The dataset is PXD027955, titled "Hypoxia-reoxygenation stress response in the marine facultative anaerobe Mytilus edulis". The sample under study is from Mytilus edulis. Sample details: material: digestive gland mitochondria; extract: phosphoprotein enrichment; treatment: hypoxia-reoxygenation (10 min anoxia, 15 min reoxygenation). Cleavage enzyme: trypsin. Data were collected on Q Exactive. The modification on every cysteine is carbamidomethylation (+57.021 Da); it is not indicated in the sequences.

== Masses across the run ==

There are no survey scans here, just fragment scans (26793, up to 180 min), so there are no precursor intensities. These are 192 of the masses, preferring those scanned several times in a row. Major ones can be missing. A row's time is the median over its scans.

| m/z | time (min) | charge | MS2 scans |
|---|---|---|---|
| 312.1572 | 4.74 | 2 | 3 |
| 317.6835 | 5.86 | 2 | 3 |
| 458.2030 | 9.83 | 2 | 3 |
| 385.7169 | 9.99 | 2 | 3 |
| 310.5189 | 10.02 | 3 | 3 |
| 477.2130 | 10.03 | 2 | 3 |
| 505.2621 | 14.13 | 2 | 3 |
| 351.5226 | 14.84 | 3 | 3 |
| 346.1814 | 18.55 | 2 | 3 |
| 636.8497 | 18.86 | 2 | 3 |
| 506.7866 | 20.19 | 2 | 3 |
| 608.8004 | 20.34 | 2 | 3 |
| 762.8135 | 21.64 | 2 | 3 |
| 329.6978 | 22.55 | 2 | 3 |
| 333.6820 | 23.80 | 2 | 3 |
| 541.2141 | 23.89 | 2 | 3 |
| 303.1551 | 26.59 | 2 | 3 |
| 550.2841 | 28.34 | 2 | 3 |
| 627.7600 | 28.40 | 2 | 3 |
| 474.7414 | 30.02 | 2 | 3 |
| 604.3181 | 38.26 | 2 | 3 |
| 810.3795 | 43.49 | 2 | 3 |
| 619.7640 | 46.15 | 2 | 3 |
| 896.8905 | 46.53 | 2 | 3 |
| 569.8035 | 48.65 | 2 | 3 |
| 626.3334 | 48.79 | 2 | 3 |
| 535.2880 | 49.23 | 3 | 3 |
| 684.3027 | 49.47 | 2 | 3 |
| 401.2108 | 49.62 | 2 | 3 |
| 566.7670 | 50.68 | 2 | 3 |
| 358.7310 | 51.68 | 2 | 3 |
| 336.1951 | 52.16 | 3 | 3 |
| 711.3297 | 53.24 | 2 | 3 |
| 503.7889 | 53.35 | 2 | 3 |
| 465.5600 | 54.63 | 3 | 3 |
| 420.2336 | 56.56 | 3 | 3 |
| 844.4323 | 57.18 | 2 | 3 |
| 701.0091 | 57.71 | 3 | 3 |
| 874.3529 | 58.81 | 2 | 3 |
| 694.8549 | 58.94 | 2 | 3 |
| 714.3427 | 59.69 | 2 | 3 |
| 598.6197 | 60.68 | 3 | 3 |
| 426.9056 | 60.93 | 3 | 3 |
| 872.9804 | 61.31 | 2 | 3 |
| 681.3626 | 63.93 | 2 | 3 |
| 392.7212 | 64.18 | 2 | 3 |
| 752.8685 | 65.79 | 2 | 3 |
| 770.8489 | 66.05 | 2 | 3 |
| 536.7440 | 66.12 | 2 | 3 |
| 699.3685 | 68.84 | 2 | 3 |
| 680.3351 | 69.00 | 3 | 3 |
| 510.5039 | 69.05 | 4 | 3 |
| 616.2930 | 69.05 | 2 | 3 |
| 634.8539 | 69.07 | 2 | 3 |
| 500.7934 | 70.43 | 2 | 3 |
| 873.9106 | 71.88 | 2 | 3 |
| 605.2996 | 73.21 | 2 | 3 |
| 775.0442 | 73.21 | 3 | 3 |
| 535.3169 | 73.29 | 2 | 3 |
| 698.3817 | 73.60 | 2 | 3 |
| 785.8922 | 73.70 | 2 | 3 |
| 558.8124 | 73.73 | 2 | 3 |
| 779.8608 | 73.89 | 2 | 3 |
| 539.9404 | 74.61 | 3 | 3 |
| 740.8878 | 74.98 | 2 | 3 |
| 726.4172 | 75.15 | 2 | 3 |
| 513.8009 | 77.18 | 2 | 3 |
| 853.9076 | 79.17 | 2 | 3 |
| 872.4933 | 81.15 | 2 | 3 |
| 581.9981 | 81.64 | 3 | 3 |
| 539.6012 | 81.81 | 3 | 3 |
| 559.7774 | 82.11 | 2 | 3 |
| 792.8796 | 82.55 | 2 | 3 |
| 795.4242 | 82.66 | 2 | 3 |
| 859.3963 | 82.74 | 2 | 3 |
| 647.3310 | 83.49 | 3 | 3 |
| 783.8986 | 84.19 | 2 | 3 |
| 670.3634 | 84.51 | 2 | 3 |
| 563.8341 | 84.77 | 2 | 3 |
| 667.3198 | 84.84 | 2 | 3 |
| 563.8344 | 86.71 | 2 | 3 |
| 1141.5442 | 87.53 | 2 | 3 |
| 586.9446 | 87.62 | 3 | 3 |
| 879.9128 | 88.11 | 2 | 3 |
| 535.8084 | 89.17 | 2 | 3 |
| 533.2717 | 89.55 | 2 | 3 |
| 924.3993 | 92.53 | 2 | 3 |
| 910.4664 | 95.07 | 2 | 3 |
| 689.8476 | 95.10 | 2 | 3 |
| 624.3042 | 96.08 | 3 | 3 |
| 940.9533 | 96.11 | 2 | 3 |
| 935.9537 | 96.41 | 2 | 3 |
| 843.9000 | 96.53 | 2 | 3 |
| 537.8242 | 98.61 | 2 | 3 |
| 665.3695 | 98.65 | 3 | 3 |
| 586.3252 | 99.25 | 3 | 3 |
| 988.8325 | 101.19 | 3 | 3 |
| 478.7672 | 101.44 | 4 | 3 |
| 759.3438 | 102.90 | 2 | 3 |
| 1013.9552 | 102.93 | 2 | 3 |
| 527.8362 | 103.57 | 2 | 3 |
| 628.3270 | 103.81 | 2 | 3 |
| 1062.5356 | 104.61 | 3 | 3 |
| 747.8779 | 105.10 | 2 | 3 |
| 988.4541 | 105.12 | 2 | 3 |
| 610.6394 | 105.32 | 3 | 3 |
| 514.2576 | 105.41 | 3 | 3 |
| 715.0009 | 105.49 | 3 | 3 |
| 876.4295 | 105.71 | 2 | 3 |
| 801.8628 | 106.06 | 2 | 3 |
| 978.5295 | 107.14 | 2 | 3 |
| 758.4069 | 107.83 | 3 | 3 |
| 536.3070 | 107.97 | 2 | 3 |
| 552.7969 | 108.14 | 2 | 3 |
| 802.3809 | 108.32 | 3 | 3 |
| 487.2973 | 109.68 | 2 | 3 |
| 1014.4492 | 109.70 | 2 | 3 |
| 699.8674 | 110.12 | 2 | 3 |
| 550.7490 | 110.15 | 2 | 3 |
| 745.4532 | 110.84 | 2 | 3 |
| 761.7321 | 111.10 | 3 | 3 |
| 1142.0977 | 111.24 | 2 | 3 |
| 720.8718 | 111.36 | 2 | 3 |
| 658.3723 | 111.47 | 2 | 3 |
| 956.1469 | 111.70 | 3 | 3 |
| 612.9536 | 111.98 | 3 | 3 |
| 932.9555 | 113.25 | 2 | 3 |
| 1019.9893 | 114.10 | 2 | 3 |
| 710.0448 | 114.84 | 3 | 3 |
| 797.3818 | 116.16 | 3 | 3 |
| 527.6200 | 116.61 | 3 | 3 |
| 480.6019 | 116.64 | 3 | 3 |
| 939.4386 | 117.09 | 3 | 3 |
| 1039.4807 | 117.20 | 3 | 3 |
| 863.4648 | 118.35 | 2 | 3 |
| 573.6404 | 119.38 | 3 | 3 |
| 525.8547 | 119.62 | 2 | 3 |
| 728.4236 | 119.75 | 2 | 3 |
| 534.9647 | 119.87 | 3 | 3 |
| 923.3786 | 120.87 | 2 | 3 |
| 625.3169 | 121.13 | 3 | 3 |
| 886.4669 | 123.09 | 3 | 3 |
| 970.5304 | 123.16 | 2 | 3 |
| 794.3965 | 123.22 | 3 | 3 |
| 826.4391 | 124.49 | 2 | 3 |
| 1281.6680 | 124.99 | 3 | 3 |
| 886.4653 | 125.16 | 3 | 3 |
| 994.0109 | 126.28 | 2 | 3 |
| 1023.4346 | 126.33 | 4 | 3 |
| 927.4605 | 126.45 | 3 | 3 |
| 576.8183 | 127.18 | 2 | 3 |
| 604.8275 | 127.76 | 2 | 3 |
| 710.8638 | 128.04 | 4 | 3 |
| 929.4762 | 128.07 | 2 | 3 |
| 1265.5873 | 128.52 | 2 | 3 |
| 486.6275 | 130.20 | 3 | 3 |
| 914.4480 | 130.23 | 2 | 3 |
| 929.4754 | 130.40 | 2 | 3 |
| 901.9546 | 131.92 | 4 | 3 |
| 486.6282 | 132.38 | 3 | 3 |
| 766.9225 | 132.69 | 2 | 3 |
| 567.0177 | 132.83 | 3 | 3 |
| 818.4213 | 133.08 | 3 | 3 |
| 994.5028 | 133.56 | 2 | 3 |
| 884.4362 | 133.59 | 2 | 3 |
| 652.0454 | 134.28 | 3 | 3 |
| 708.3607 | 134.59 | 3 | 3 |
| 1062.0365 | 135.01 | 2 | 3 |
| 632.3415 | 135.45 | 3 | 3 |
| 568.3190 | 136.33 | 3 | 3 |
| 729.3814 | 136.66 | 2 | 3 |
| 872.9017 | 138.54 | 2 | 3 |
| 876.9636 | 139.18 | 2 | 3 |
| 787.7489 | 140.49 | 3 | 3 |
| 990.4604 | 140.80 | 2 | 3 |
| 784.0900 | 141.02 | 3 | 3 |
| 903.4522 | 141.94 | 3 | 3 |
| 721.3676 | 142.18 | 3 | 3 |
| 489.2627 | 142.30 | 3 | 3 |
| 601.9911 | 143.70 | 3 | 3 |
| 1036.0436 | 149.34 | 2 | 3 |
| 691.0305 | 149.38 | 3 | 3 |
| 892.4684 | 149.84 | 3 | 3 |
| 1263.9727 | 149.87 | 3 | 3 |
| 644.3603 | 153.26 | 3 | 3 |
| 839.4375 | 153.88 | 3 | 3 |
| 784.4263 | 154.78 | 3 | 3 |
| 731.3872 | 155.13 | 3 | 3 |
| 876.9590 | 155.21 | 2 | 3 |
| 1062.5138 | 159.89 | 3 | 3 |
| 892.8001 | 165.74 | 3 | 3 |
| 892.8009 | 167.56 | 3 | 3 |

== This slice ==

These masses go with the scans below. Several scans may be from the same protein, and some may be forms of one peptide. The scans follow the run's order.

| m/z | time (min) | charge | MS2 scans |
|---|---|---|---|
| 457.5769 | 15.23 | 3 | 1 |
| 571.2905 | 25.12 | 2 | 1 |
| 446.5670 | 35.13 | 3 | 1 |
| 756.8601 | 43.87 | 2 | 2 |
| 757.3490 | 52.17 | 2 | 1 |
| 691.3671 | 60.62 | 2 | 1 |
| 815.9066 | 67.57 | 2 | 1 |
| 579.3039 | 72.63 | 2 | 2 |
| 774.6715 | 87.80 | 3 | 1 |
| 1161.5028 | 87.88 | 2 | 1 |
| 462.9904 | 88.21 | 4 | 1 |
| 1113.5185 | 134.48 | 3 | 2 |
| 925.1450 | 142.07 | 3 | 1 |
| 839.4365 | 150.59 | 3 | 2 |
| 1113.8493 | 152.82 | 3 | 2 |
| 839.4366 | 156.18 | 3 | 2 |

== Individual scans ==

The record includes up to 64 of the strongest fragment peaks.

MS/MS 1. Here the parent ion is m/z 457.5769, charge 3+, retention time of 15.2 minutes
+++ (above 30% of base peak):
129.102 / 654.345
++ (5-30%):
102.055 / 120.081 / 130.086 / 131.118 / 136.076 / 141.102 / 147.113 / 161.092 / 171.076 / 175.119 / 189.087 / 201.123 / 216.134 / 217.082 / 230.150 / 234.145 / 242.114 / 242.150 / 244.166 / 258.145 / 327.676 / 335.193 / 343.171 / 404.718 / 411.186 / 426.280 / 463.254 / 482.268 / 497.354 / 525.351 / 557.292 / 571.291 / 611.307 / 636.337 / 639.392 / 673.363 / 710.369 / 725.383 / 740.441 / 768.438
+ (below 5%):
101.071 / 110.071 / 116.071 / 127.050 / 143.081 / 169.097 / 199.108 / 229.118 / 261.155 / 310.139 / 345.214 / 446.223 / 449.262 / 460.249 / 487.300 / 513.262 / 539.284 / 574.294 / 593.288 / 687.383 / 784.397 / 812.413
Top hit: TKTDSKVEFTSK
Confidence: firm
Fragment assignments:
E immonium: 102.055
F immonium: 120.081
y1-H2O: 129.102
y1-NH3: 130.086
y1: 147.113
y2-H2O: 216.134
b2: 230.150
y2: 234.145
y3: 335.193
b4: 446.223
y8^2: 463.254
y4: 482.268
y10^2: 571.291
y5-H2O: 593.288
y5: 611.307
y6: 710.369

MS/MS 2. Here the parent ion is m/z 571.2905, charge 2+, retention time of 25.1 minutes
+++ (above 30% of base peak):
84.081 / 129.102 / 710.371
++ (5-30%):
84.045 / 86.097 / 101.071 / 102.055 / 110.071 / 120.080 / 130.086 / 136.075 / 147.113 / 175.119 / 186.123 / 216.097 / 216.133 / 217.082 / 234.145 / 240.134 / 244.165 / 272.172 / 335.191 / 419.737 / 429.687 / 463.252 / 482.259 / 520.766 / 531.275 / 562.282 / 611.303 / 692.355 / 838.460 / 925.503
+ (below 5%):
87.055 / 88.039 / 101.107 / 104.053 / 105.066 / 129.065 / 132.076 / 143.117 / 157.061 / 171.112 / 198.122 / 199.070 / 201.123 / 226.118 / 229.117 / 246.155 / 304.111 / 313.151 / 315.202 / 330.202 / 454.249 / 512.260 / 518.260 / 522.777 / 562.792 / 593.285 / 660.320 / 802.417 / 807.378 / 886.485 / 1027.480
Compared with scan 1, the neutral mass is about 229.14 Da lighter. Recurring here: scan 1's y1, y2, y3, y4, y5, y6 and y8^2. Shifted by that mass: scan 1's b4 to 217.082 (b2 here).
Top hit: TDSKVEFTSK
Confidence: firm
Fragment assignments:
E-H2O immonium: 84.045
K-NH3 immonium: 84.081
D immonium: 88.039
K immonium: 101.107
E immonium: 102.055
F immonium: 120.080
y1-H2O: 129.102
y1-NH3: 130.086
y1: 147.113
b2-H2O: 199.070
int(VE-CO): 201.123
y2-H2O: 216.133
b2: 217.082
int(VE): 229.117
y2: 234.145
b3: 304.111
int(SKV): 315.202
y3: 335.191
y7^2: 419.737
y8-H2O^2: 454.249
y8^2: 463.252
y4: 482.259
y9^2: 520.766
b5: 531.275
parent-H2O^2: 562.282
y5-H2O: 593.285
y5: 611.303
b6: 660.320
y6-H2O: 692.355
y6: 710.371
b7: 807.378
y7: 838.460
y8: 925.503

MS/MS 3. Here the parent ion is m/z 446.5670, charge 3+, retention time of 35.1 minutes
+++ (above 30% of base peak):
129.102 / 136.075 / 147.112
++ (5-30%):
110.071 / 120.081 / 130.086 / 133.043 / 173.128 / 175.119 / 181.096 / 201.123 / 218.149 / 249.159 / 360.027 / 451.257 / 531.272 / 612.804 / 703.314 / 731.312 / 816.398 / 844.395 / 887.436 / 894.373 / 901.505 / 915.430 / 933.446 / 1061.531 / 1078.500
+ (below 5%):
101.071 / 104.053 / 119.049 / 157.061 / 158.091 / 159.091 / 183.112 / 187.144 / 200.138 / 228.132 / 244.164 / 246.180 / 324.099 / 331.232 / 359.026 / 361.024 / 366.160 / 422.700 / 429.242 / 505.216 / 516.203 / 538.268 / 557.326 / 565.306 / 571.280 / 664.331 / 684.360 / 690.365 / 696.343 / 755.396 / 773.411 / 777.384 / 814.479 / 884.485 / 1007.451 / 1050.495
Top hit: LYCSTRPELAK
Confidence: firm
Fragment assignments:
y1-H2O: 129.102
y1-NH3: 130.086
C(cam) immonium: 133.043
Y immonium: 136.075
y1: 147.112
y2-H2O: 200.138
y2-NH3: 201.123
y2: 218.149
a2: 249.159
int(YC): 324.099
y3: 331.232
y8^2: 451.257
int(CSTR): 505.216
y9^2: 531.272
y5: 557.326
y10^2: 612.804
y7: 814.479
y8-NH3: 884.485
y8: 901.505
b8: 1007.451
y9: 1061.531

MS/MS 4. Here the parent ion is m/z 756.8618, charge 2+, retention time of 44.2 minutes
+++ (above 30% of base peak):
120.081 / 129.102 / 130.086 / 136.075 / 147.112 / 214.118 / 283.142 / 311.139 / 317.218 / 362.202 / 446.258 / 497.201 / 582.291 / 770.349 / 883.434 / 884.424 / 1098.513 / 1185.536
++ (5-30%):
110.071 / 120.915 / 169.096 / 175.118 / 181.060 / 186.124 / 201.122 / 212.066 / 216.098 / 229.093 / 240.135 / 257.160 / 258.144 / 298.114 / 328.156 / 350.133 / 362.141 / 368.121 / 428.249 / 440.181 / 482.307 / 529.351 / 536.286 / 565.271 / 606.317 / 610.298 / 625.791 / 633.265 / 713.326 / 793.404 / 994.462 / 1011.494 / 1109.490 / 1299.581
Top hit: VNNSSQIGMGYSQK
Confidence: firm
Fragment assignments:
y1-H2O: 129.102
y1-NH3: 130.086
Y immonium: 136.075
y1: 147.112
a2: 186.124
b2: 214.118
int(SQ): 216.098
int(NN): 229.093
y2-H2O: 257.160
y2-NH3: 258.144
b3-NH3: 311.139
b3: 328.156
y3: 362.202
y5-NH3: 565.271
y5: 582.291
y6: 713.326
y7: 770.349
y8: 883.434
y9-NH3: 994.462
y9: 1011.494
y10: 1098.513
y11: 1185.536
y12: 1299.581

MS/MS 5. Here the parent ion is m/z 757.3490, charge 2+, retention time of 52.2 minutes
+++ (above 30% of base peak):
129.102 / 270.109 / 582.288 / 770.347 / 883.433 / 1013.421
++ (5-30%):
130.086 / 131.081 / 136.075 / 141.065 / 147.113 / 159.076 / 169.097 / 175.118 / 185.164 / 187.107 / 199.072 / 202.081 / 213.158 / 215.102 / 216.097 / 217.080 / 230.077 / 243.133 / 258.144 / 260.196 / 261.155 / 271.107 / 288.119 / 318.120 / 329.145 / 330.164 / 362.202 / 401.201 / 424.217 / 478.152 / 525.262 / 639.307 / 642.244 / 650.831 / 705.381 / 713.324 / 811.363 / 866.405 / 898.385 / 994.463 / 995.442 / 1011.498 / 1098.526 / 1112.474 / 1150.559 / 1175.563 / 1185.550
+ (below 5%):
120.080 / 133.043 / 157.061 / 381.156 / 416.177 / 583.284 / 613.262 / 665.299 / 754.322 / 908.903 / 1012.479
Compared with scan 4, this peptide measures about 0.97 Da heavier. Recurring here: that scan's y3, y5, y6, y7, y8, y9, y10 and y11.
Top hit: VN(deam)NSSQIGMGYSQK
Confidence: firm
Fragment assignments:
y1-H2O: 129.102
y1-NH3: 130.086
Y immonium: 136.075
y1: 147.113
a2: 187.107
int(NS): 202.081
b2: 215.102
int(SQ): 216.097
int(N(deam)N): 230.077
y2-NH3: 258.144
b3: 329.145
y3: 362.202
b4: 416.177
y4: 525.262
y5: 582.288
b6-H2O: 613.262
y6: 713.324
y7: 770.347
y8-NH3: 866.405
y8: 883.433
y9-NH3: 994.463
y9: 1011.498
y10: 1098.526
y11: 1185.550

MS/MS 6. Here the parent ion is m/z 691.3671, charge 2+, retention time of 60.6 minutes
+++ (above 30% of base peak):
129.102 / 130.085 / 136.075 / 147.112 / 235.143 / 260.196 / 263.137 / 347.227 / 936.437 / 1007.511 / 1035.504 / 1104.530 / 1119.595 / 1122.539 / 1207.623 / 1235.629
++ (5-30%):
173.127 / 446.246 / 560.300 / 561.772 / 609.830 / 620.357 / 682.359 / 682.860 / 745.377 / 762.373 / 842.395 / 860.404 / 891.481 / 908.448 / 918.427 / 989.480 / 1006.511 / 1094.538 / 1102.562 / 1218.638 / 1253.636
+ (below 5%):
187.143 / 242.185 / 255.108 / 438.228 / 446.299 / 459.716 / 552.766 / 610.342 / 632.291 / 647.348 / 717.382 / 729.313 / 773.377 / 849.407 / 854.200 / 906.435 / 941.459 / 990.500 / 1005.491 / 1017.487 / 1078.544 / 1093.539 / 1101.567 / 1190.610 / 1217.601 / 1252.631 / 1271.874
Top hit: YVLDRDSSVSLK
Confidence: firm
Fragment assignments:
y1-H2O: 129.102
y1-NH3: 130.085
Y immonium: 136.075
y1: 147.112
a2: 235.143
y2-H2O: 242.185
y2: 260.196
b2: 263.137
y3: 347.227
y8^2: 446.246
y4: 446.299
b8-H2O^2: 459.716
b10-H2O^2: 552.766
y10^2: 560.300
b10^2: 561.772
y11^2: 609.830
y6: 620.357
b5: 647.348
parent-H2O^2: 682.359
parent-H2O^2 13C: 682.860
b6: 762.373
b7: 849.407
y8: 891.481
a8: 908.448
b8-H2O: 918.427
b8: 936.437
y9-NH3: 989.480
y9: 1006.511
a9: 1007.511
b9-H2O: 1017.487
b9: 1035.504
a10: 1094.538
y10-NH3: 1102.562
b10-H2O: 1104.530
y10: 1119.595
b10: 1122.539
a11: 1207.623
b11-H2O: 1217.601
b11: 1235.629

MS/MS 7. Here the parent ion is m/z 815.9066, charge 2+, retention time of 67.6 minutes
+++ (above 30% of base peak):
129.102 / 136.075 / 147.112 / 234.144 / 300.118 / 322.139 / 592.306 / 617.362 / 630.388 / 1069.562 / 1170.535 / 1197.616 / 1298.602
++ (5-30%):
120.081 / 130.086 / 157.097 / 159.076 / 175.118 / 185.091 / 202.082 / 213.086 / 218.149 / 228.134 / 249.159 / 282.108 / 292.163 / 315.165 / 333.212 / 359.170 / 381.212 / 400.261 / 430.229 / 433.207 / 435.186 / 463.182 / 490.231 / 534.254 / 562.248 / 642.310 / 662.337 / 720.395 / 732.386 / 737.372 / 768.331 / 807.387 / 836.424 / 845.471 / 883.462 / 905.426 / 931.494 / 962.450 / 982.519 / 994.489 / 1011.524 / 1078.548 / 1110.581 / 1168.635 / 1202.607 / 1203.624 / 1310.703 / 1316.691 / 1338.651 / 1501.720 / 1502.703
Top hit: SPDYVSHLN(deam)GVQVSK
Confidence: firm
Fragment assignments:
y1-H2O: 129.102
y1-NH3: 130.086
Y immonium: 136.075
y1: 147.112
a2: 157.097
b2: 185.091
int(PD): 213.086
int(VQ): 228.134
y2: 234.144
b3-H2O: 282.108
b3: 300.118
int(QVS): 315.165
y3: 333.212
a4: 435.186
b4: 463.182
a5: 534.254
b5: 562.248
y6: 617.362
y7: 732.386
b7-H2O: 768.331
parent-NH3^2: 807.387
y8: 845.471
y9: 982.519
y10: 1069.562
y11: 1168.635
b11: 1170.535
b12: 1298.602

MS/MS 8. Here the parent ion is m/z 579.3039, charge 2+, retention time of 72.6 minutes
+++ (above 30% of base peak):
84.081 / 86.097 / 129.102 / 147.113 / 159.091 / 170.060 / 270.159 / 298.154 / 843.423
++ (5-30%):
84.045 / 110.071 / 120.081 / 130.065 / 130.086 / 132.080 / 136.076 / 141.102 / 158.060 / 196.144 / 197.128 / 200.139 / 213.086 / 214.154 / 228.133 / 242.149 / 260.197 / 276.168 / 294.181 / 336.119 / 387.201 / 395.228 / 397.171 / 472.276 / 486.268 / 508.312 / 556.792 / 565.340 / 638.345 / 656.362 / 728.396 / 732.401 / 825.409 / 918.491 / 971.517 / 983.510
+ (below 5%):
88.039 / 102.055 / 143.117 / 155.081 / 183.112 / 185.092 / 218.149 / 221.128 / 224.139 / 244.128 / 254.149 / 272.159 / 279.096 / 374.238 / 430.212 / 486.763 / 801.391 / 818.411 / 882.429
Top hit: WKDYGLTFK
Confidence: firm
Fragment assignments:
K-NH3 immonium: 84.081
L/I immonium: 86.097
D immonium: 88.039
F immonium: 120.081
y1-H2O: 129.102
y1-NH3: 130.086
Y immonium: 136.076
y1: 147.113
W immonium: 159.091
int(KD): 244.128
int(GLT-H2O): 254.149
int(GLT): 272.159
y2-H2O: 276.168
int(DY): 279.096
y2: 294.181
b2-NH3: 298.154
int(DYG): 336.119
y3: 395.228
b3: 430.212
y4: 508.312
y6: 728.396
y7-H2O: 825.409
y7: 843.423
y8: 971.517

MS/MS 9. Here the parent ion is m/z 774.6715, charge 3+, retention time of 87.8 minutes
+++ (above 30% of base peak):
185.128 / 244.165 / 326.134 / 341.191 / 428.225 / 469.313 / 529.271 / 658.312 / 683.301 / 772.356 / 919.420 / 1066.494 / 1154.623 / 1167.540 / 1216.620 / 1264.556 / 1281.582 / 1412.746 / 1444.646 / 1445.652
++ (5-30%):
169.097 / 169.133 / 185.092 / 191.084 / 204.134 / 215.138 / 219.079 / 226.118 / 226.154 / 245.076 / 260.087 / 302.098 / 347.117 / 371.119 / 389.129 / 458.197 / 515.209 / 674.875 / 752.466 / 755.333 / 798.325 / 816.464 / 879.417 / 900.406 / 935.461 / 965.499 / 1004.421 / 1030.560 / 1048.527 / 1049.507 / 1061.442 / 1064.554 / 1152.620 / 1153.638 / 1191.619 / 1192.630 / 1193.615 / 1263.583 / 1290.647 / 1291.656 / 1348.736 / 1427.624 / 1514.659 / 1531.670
Top hit: AIMSSGDESYNTFFNETSHGK
Confidence: firm
Fragment assignments:
b2: 185.128
int(MS-CO): 191.084
y2: 204.134
int(MS): 219.079
int(DE): 245.076
int(SGD): 260.087
int(GDE): 302.098
y3: 341.191
int(SSGD): 347.117
int(SGDE): 389.129
y4: 428.225
y5: 529.271
y6: 658.312
y7-NH3: 755.333
y7: 772.356
y8: 919.420
y9: 1066.494
y10: 1167.540
y11-NH3: 1264.556
y11: 1281.582
y12-NH3: 1427.624
y12: 1444.646
y12 13C: 1445.652
y13-NH3: 1514.659
y13: 1531.670

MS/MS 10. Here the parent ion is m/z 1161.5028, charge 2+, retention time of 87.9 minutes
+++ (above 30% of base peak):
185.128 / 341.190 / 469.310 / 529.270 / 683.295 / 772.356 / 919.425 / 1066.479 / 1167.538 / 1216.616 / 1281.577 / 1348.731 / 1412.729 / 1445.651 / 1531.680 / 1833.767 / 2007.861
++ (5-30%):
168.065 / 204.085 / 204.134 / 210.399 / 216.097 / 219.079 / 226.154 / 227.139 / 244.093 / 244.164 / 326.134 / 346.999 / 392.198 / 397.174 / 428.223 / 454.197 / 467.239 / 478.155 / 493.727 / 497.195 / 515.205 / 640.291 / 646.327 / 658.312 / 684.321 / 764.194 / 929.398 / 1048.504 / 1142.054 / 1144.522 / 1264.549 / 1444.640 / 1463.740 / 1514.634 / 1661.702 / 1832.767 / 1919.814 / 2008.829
Same neutral mass as scan 9, in a different charge state and at about the same time. Recurring here: that scan's y6, y7, y8, y9, y10, y11, y12 and y13.
Top hit: AIMSSGDESYNTFFNETSHGK
Confidence: firm
Fragment assignments:
b2: 185.128
y2: 204.134
int(NT): 216.097
int(MS): 219.079
int(NE): 244.093
y3: 341.190
y4: 428.223
y5: 529.270
y6: 658.312
y7: 772.356
y8: 919.425
y9: 1066.479
y10: 1167.538
y11-NH3: 1264.549
y11: 1281.577
y12: 1444.640
y13-NH3: 1514.634
y13: 1531.680
y16: 1832.767
y16 13C: 1833.767
y17: 1919.814

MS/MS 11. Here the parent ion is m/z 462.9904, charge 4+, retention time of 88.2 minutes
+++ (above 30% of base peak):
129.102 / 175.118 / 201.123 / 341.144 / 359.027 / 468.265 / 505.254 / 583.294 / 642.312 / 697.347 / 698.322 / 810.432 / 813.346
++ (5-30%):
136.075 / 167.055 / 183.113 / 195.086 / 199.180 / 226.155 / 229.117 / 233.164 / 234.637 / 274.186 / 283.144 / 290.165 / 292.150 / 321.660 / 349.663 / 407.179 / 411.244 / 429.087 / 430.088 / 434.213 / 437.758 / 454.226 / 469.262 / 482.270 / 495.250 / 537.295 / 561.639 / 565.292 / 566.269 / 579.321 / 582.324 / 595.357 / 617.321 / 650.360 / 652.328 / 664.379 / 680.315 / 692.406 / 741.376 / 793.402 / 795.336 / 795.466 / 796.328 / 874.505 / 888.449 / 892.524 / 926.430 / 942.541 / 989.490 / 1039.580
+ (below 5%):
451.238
Top hit: DLKPENILLDDN(deam)GHVR
Confidence: firm
Fragment assignments:
y1: 175.118
int(GH): 195.086
a2: 201.123
int(KP): 226.155
b2: 229.117
y4^2: 234.637
y2: 274.186
y5^2: 292.150
int(PEN): 341.144
y6^2: 349.663
y7^2: 407.179
y3: 411.244
y4-NH3: 451.238
int(PENI): 454.226
y4: 468.265
b5-H2O: 565.292
y5-NH3: 566.269
y5: 583.294
b6-NH3: 680.315
b6: 697.347
y6: 698.322
b7-NH3: 793.402
y7-H2O: 795.336
y7-NH3: 796.328
b7: 810.432
y7: 813.346
y8: 926.430

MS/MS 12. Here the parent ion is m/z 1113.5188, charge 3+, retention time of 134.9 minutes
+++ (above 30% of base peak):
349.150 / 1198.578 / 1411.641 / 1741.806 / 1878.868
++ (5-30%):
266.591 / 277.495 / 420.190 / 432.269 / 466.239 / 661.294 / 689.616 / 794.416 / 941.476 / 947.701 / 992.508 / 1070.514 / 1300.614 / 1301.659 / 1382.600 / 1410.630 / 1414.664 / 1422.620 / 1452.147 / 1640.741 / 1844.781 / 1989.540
Top hit: SNFAVGYSTGDFTLHTNVNDGAEFGASIYQR
Confidence: good
Fragment assignments:
b3: 349.150
b4: 420.190
y3: 466.239
y7: 794.416
y8: 941.476
y9: 1070.514
y11: 1198.578
y24^2: 1300.614
y26^2: 1410.630
y15: 1640.741
y16: 1741.806
y17: 1878.868

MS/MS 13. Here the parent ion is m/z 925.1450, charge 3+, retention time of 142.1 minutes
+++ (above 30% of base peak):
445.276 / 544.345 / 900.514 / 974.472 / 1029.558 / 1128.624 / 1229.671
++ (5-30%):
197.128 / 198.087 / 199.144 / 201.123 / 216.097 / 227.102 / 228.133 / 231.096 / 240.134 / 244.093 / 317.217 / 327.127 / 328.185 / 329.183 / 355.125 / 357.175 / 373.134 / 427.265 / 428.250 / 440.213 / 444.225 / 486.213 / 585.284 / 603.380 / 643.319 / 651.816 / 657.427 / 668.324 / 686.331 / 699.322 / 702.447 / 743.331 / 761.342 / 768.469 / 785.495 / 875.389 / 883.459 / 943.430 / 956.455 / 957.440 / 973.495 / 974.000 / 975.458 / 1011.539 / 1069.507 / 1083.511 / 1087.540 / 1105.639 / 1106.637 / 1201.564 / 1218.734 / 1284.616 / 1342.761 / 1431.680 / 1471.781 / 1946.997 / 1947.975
Top hit: EKWTTDNVLNTEITVEDQIVQGLK
Confidence: firm
Fragment assignments:
int(NT-H2O): 198.087
int(TV): 201.123
int(NT): 216.097
int(LN): 228.133
int(TE): 231.096
b2-H2O: 240.134
int(DQ): 244.093
y3: 317.217
int(LNT): 329.183
int(EDQ-H2O): 355.125
int(DQI): 357.175
int(EDQ): 373.134
y4-H2O: 427.265
y4-NH3: 428.250
b3: 444.225
y4: 445.276
y5: 544.345
b11^2: 651.816
y6: 657.427
b6-H2O: 743.331
b6: 761.342
y7-NH3: 768.469
y7: 785.495
b7: 875.389
y8: 900.514
b8-H2O: 956.455
b8-NH3: 957.440
b8: 974.472
y9-H2O: 1011.539
y9: 1029.558
b9: 1087.540
y10: 1128.624
b10: 1201.564
y11: 1229.671
b11-H2O: 1284.616
y12: 1342.761
b12: 1431.680
y13: 1471.781

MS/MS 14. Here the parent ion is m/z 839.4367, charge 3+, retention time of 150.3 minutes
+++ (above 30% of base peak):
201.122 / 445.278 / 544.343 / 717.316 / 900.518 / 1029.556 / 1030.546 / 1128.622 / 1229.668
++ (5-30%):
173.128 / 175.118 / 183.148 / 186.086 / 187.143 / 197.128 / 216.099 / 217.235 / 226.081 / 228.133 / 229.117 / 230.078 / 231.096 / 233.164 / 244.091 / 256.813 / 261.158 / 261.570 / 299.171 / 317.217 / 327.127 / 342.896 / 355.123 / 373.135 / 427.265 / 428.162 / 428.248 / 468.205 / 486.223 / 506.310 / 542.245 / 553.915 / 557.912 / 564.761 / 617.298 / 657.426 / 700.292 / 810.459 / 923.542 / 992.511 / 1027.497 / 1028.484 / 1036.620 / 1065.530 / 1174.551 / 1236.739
Against scan 13, this peptide measures about 257.12 Da lighter. Shared peaks include scan 13's y3, y4, y5, y6, y8, y9, y10 and y11. Moved by the same mass: that scan's b12 to 1174.551 (b10 here).
Top hit: WTTDNVLNTEITVEDQIVQGLK
Confidence: good
Fragment assignments:
int(TV-CO): 173.128
int(QG): 186.086
int(TV): 201.122
int(NT): 216.099
int(LN): 228.133
int(VE): 229.117
int(DN): 230.078
int(TE): 231.096
int(DQ): 244.091
int(QGL): 299.171
y3: 317.217
int(EDQ-H2O): 355.123
int(EDQ): 373.135
y4-H2O: 427.265
y4-NH3: 428.248
y4: 445.278
y5: 544.343
y6: 657.426
b6-NH3: 700.292
b6: 717.316
y8: 900.518
b9-H2O: 1027.497
y9: 1029.556
y10: 1128.622
b10: 1174.551
y11: 1229.668

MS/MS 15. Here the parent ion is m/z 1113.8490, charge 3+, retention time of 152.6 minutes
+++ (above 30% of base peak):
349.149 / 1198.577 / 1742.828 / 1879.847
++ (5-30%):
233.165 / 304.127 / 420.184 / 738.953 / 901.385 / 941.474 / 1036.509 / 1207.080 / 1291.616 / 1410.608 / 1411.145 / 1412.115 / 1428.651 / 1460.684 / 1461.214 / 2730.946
Against scan 12, this peptide measures about 0.99 Da heavier. Shared peaks include scan 12's b3, b4, y8 and y11. Moved by the same mass, divided by the ion's charge: that scan's y16 to 1742.828, y17 to 1879.847, y26^2 to 1411.145.
Top hit: SNFAVGYSTGDFTLHTNVN(deam)DGAEFGASIYQR
Confidence: fair
Not ruled out: SNFAVGYSTGDFTLHTN(deam)VNDGAEFGASIYQR [speculative]
Fragment assignments (top candidate):
b3: 349.149
b4: 420.184
y8: 941.474
y11: 1198.577
y22^2: 1207.080
y13-H2O: 1410.608
y26^2: 1411.145
y13: 1428.651
b14: 1460.684
y16: 1742.828
y17: 1879.847

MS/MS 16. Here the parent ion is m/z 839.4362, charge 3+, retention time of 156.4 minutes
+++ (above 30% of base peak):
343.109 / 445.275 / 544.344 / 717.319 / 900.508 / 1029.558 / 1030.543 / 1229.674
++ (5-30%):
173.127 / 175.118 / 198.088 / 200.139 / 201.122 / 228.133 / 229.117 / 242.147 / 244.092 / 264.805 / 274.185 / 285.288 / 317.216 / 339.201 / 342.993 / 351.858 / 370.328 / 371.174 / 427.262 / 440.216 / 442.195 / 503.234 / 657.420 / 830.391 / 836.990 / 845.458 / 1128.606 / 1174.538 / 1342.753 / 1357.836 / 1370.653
Same precursor as scan 14, but 6 min later. Recurring here: that scan's y3, y4, y5, y6, y8, y9, y10 and y11.
Top hit: WTTDNVLNTEITVEDQIVQGLK
Confidence: firm
Fragment assignments:
int(TV-CO): 173.127
int(LN-CO): 200.139
int(TV): 201.122
int(LN): 228.133
int(VE): 229.117
int(QI): 242.147
int(DQ): 244.092
y3: 317.216
b3-H2O: 371.174
y4-H2O: 427.262
y4: 445.275
y5: 544.344
y6: 657.420
b6: 717.319
b7: 830.391
y8: 900.508
y9: 1029.558
y10: 1128.606
b10: 1174.538
y11: 1229.674
y12: 1342.753
b12-H2O: 1370.653

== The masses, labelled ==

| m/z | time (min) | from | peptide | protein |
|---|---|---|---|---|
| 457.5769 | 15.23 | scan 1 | TKTDSKVEFTSK | VDAC2 (A0A8S3SPQ5) |
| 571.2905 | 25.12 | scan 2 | TDSKVEFTSK | VDAC2 (A0A8S3SPQ5) |
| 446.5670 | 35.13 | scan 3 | LYCSTRPELAK | G protein-coupled receptor kinase (A0A8S3TJX5) |
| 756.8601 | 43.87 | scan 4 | VNNSSQIGMGYSQK | VDAC2 (A0A8S3SPQ5) |
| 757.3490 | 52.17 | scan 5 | VN(deam)NSSQIGMGYSQK | VDAC2 (A0A8S3SPQ5) |
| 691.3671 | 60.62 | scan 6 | YVLDRDSSVSLK | VDAC2 (A0A8S3SPQ5) |
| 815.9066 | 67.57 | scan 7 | SPDYVSHLN(deam)GVQVSK | G protein-coupled receptor kinase (A0A8S3TJX5) |
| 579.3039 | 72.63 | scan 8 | WKDYGLTFK | VDAC2 (A0A8S3SPQ5) |
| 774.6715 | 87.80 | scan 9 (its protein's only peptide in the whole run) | AIMSSGDESYNTFFNETSHGK | TUBA (A0A8S3SH29) (rests on one peptide) |
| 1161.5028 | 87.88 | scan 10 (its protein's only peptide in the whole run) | AIMSSGDESYNTFFNETSHGK | TUBA (A0A8S3SH29) (rests on one peptide) |
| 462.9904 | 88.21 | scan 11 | DLKPENILLDDN(deam)GHVR | G protein-coupled receptor kinase (A0A8S3TJX5) |
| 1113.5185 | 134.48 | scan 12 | SNFAVGYSTGDFTLHTNVNDGAEFGASIYQR | VDAC2 (A0A8S3SPQ5) |
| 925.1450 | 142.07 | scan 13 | EKWTTDNVLNTEITVEDQIVQGLK | VDAC2 (A0A8S3SPQ5) |
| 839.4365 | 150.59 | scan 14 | WTTDNVLNTEITVEDQIVQGLK | VDAC2 (A0A8S3SPQ5) |
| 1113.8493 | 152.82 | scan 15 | SNFAVGYSTGDFTLHTNVN(deam)DGAEFGASIYQR (uncertain) | VDAC2 (A0A8S3SPQ5), if the peptide is right |
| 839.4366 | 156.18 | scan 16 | WTTDNVLNTEITVEDQIVQGLK | VDAC2 (A0A8S3SPQ5) |

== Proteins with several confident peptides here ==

- Scans 1, 2, 4, 5, 6, 8, 12, 13, 14 and 16: 8 peptides of VDAC2 (MEDL_32492, A0A8S3SPQ5). These scans cover residues 71-82, 102-134, 205-235 and 263-288 of its 321 residues. Scan 15 may belong here too.
- Scans 3, 7 and 11: 3 peptides of G protein-coupled receptor kinase (MEDL_46527, A0A8S3TJX5). These scans cover residues 23-33, 112-126 and 310-325 of its 571 residues.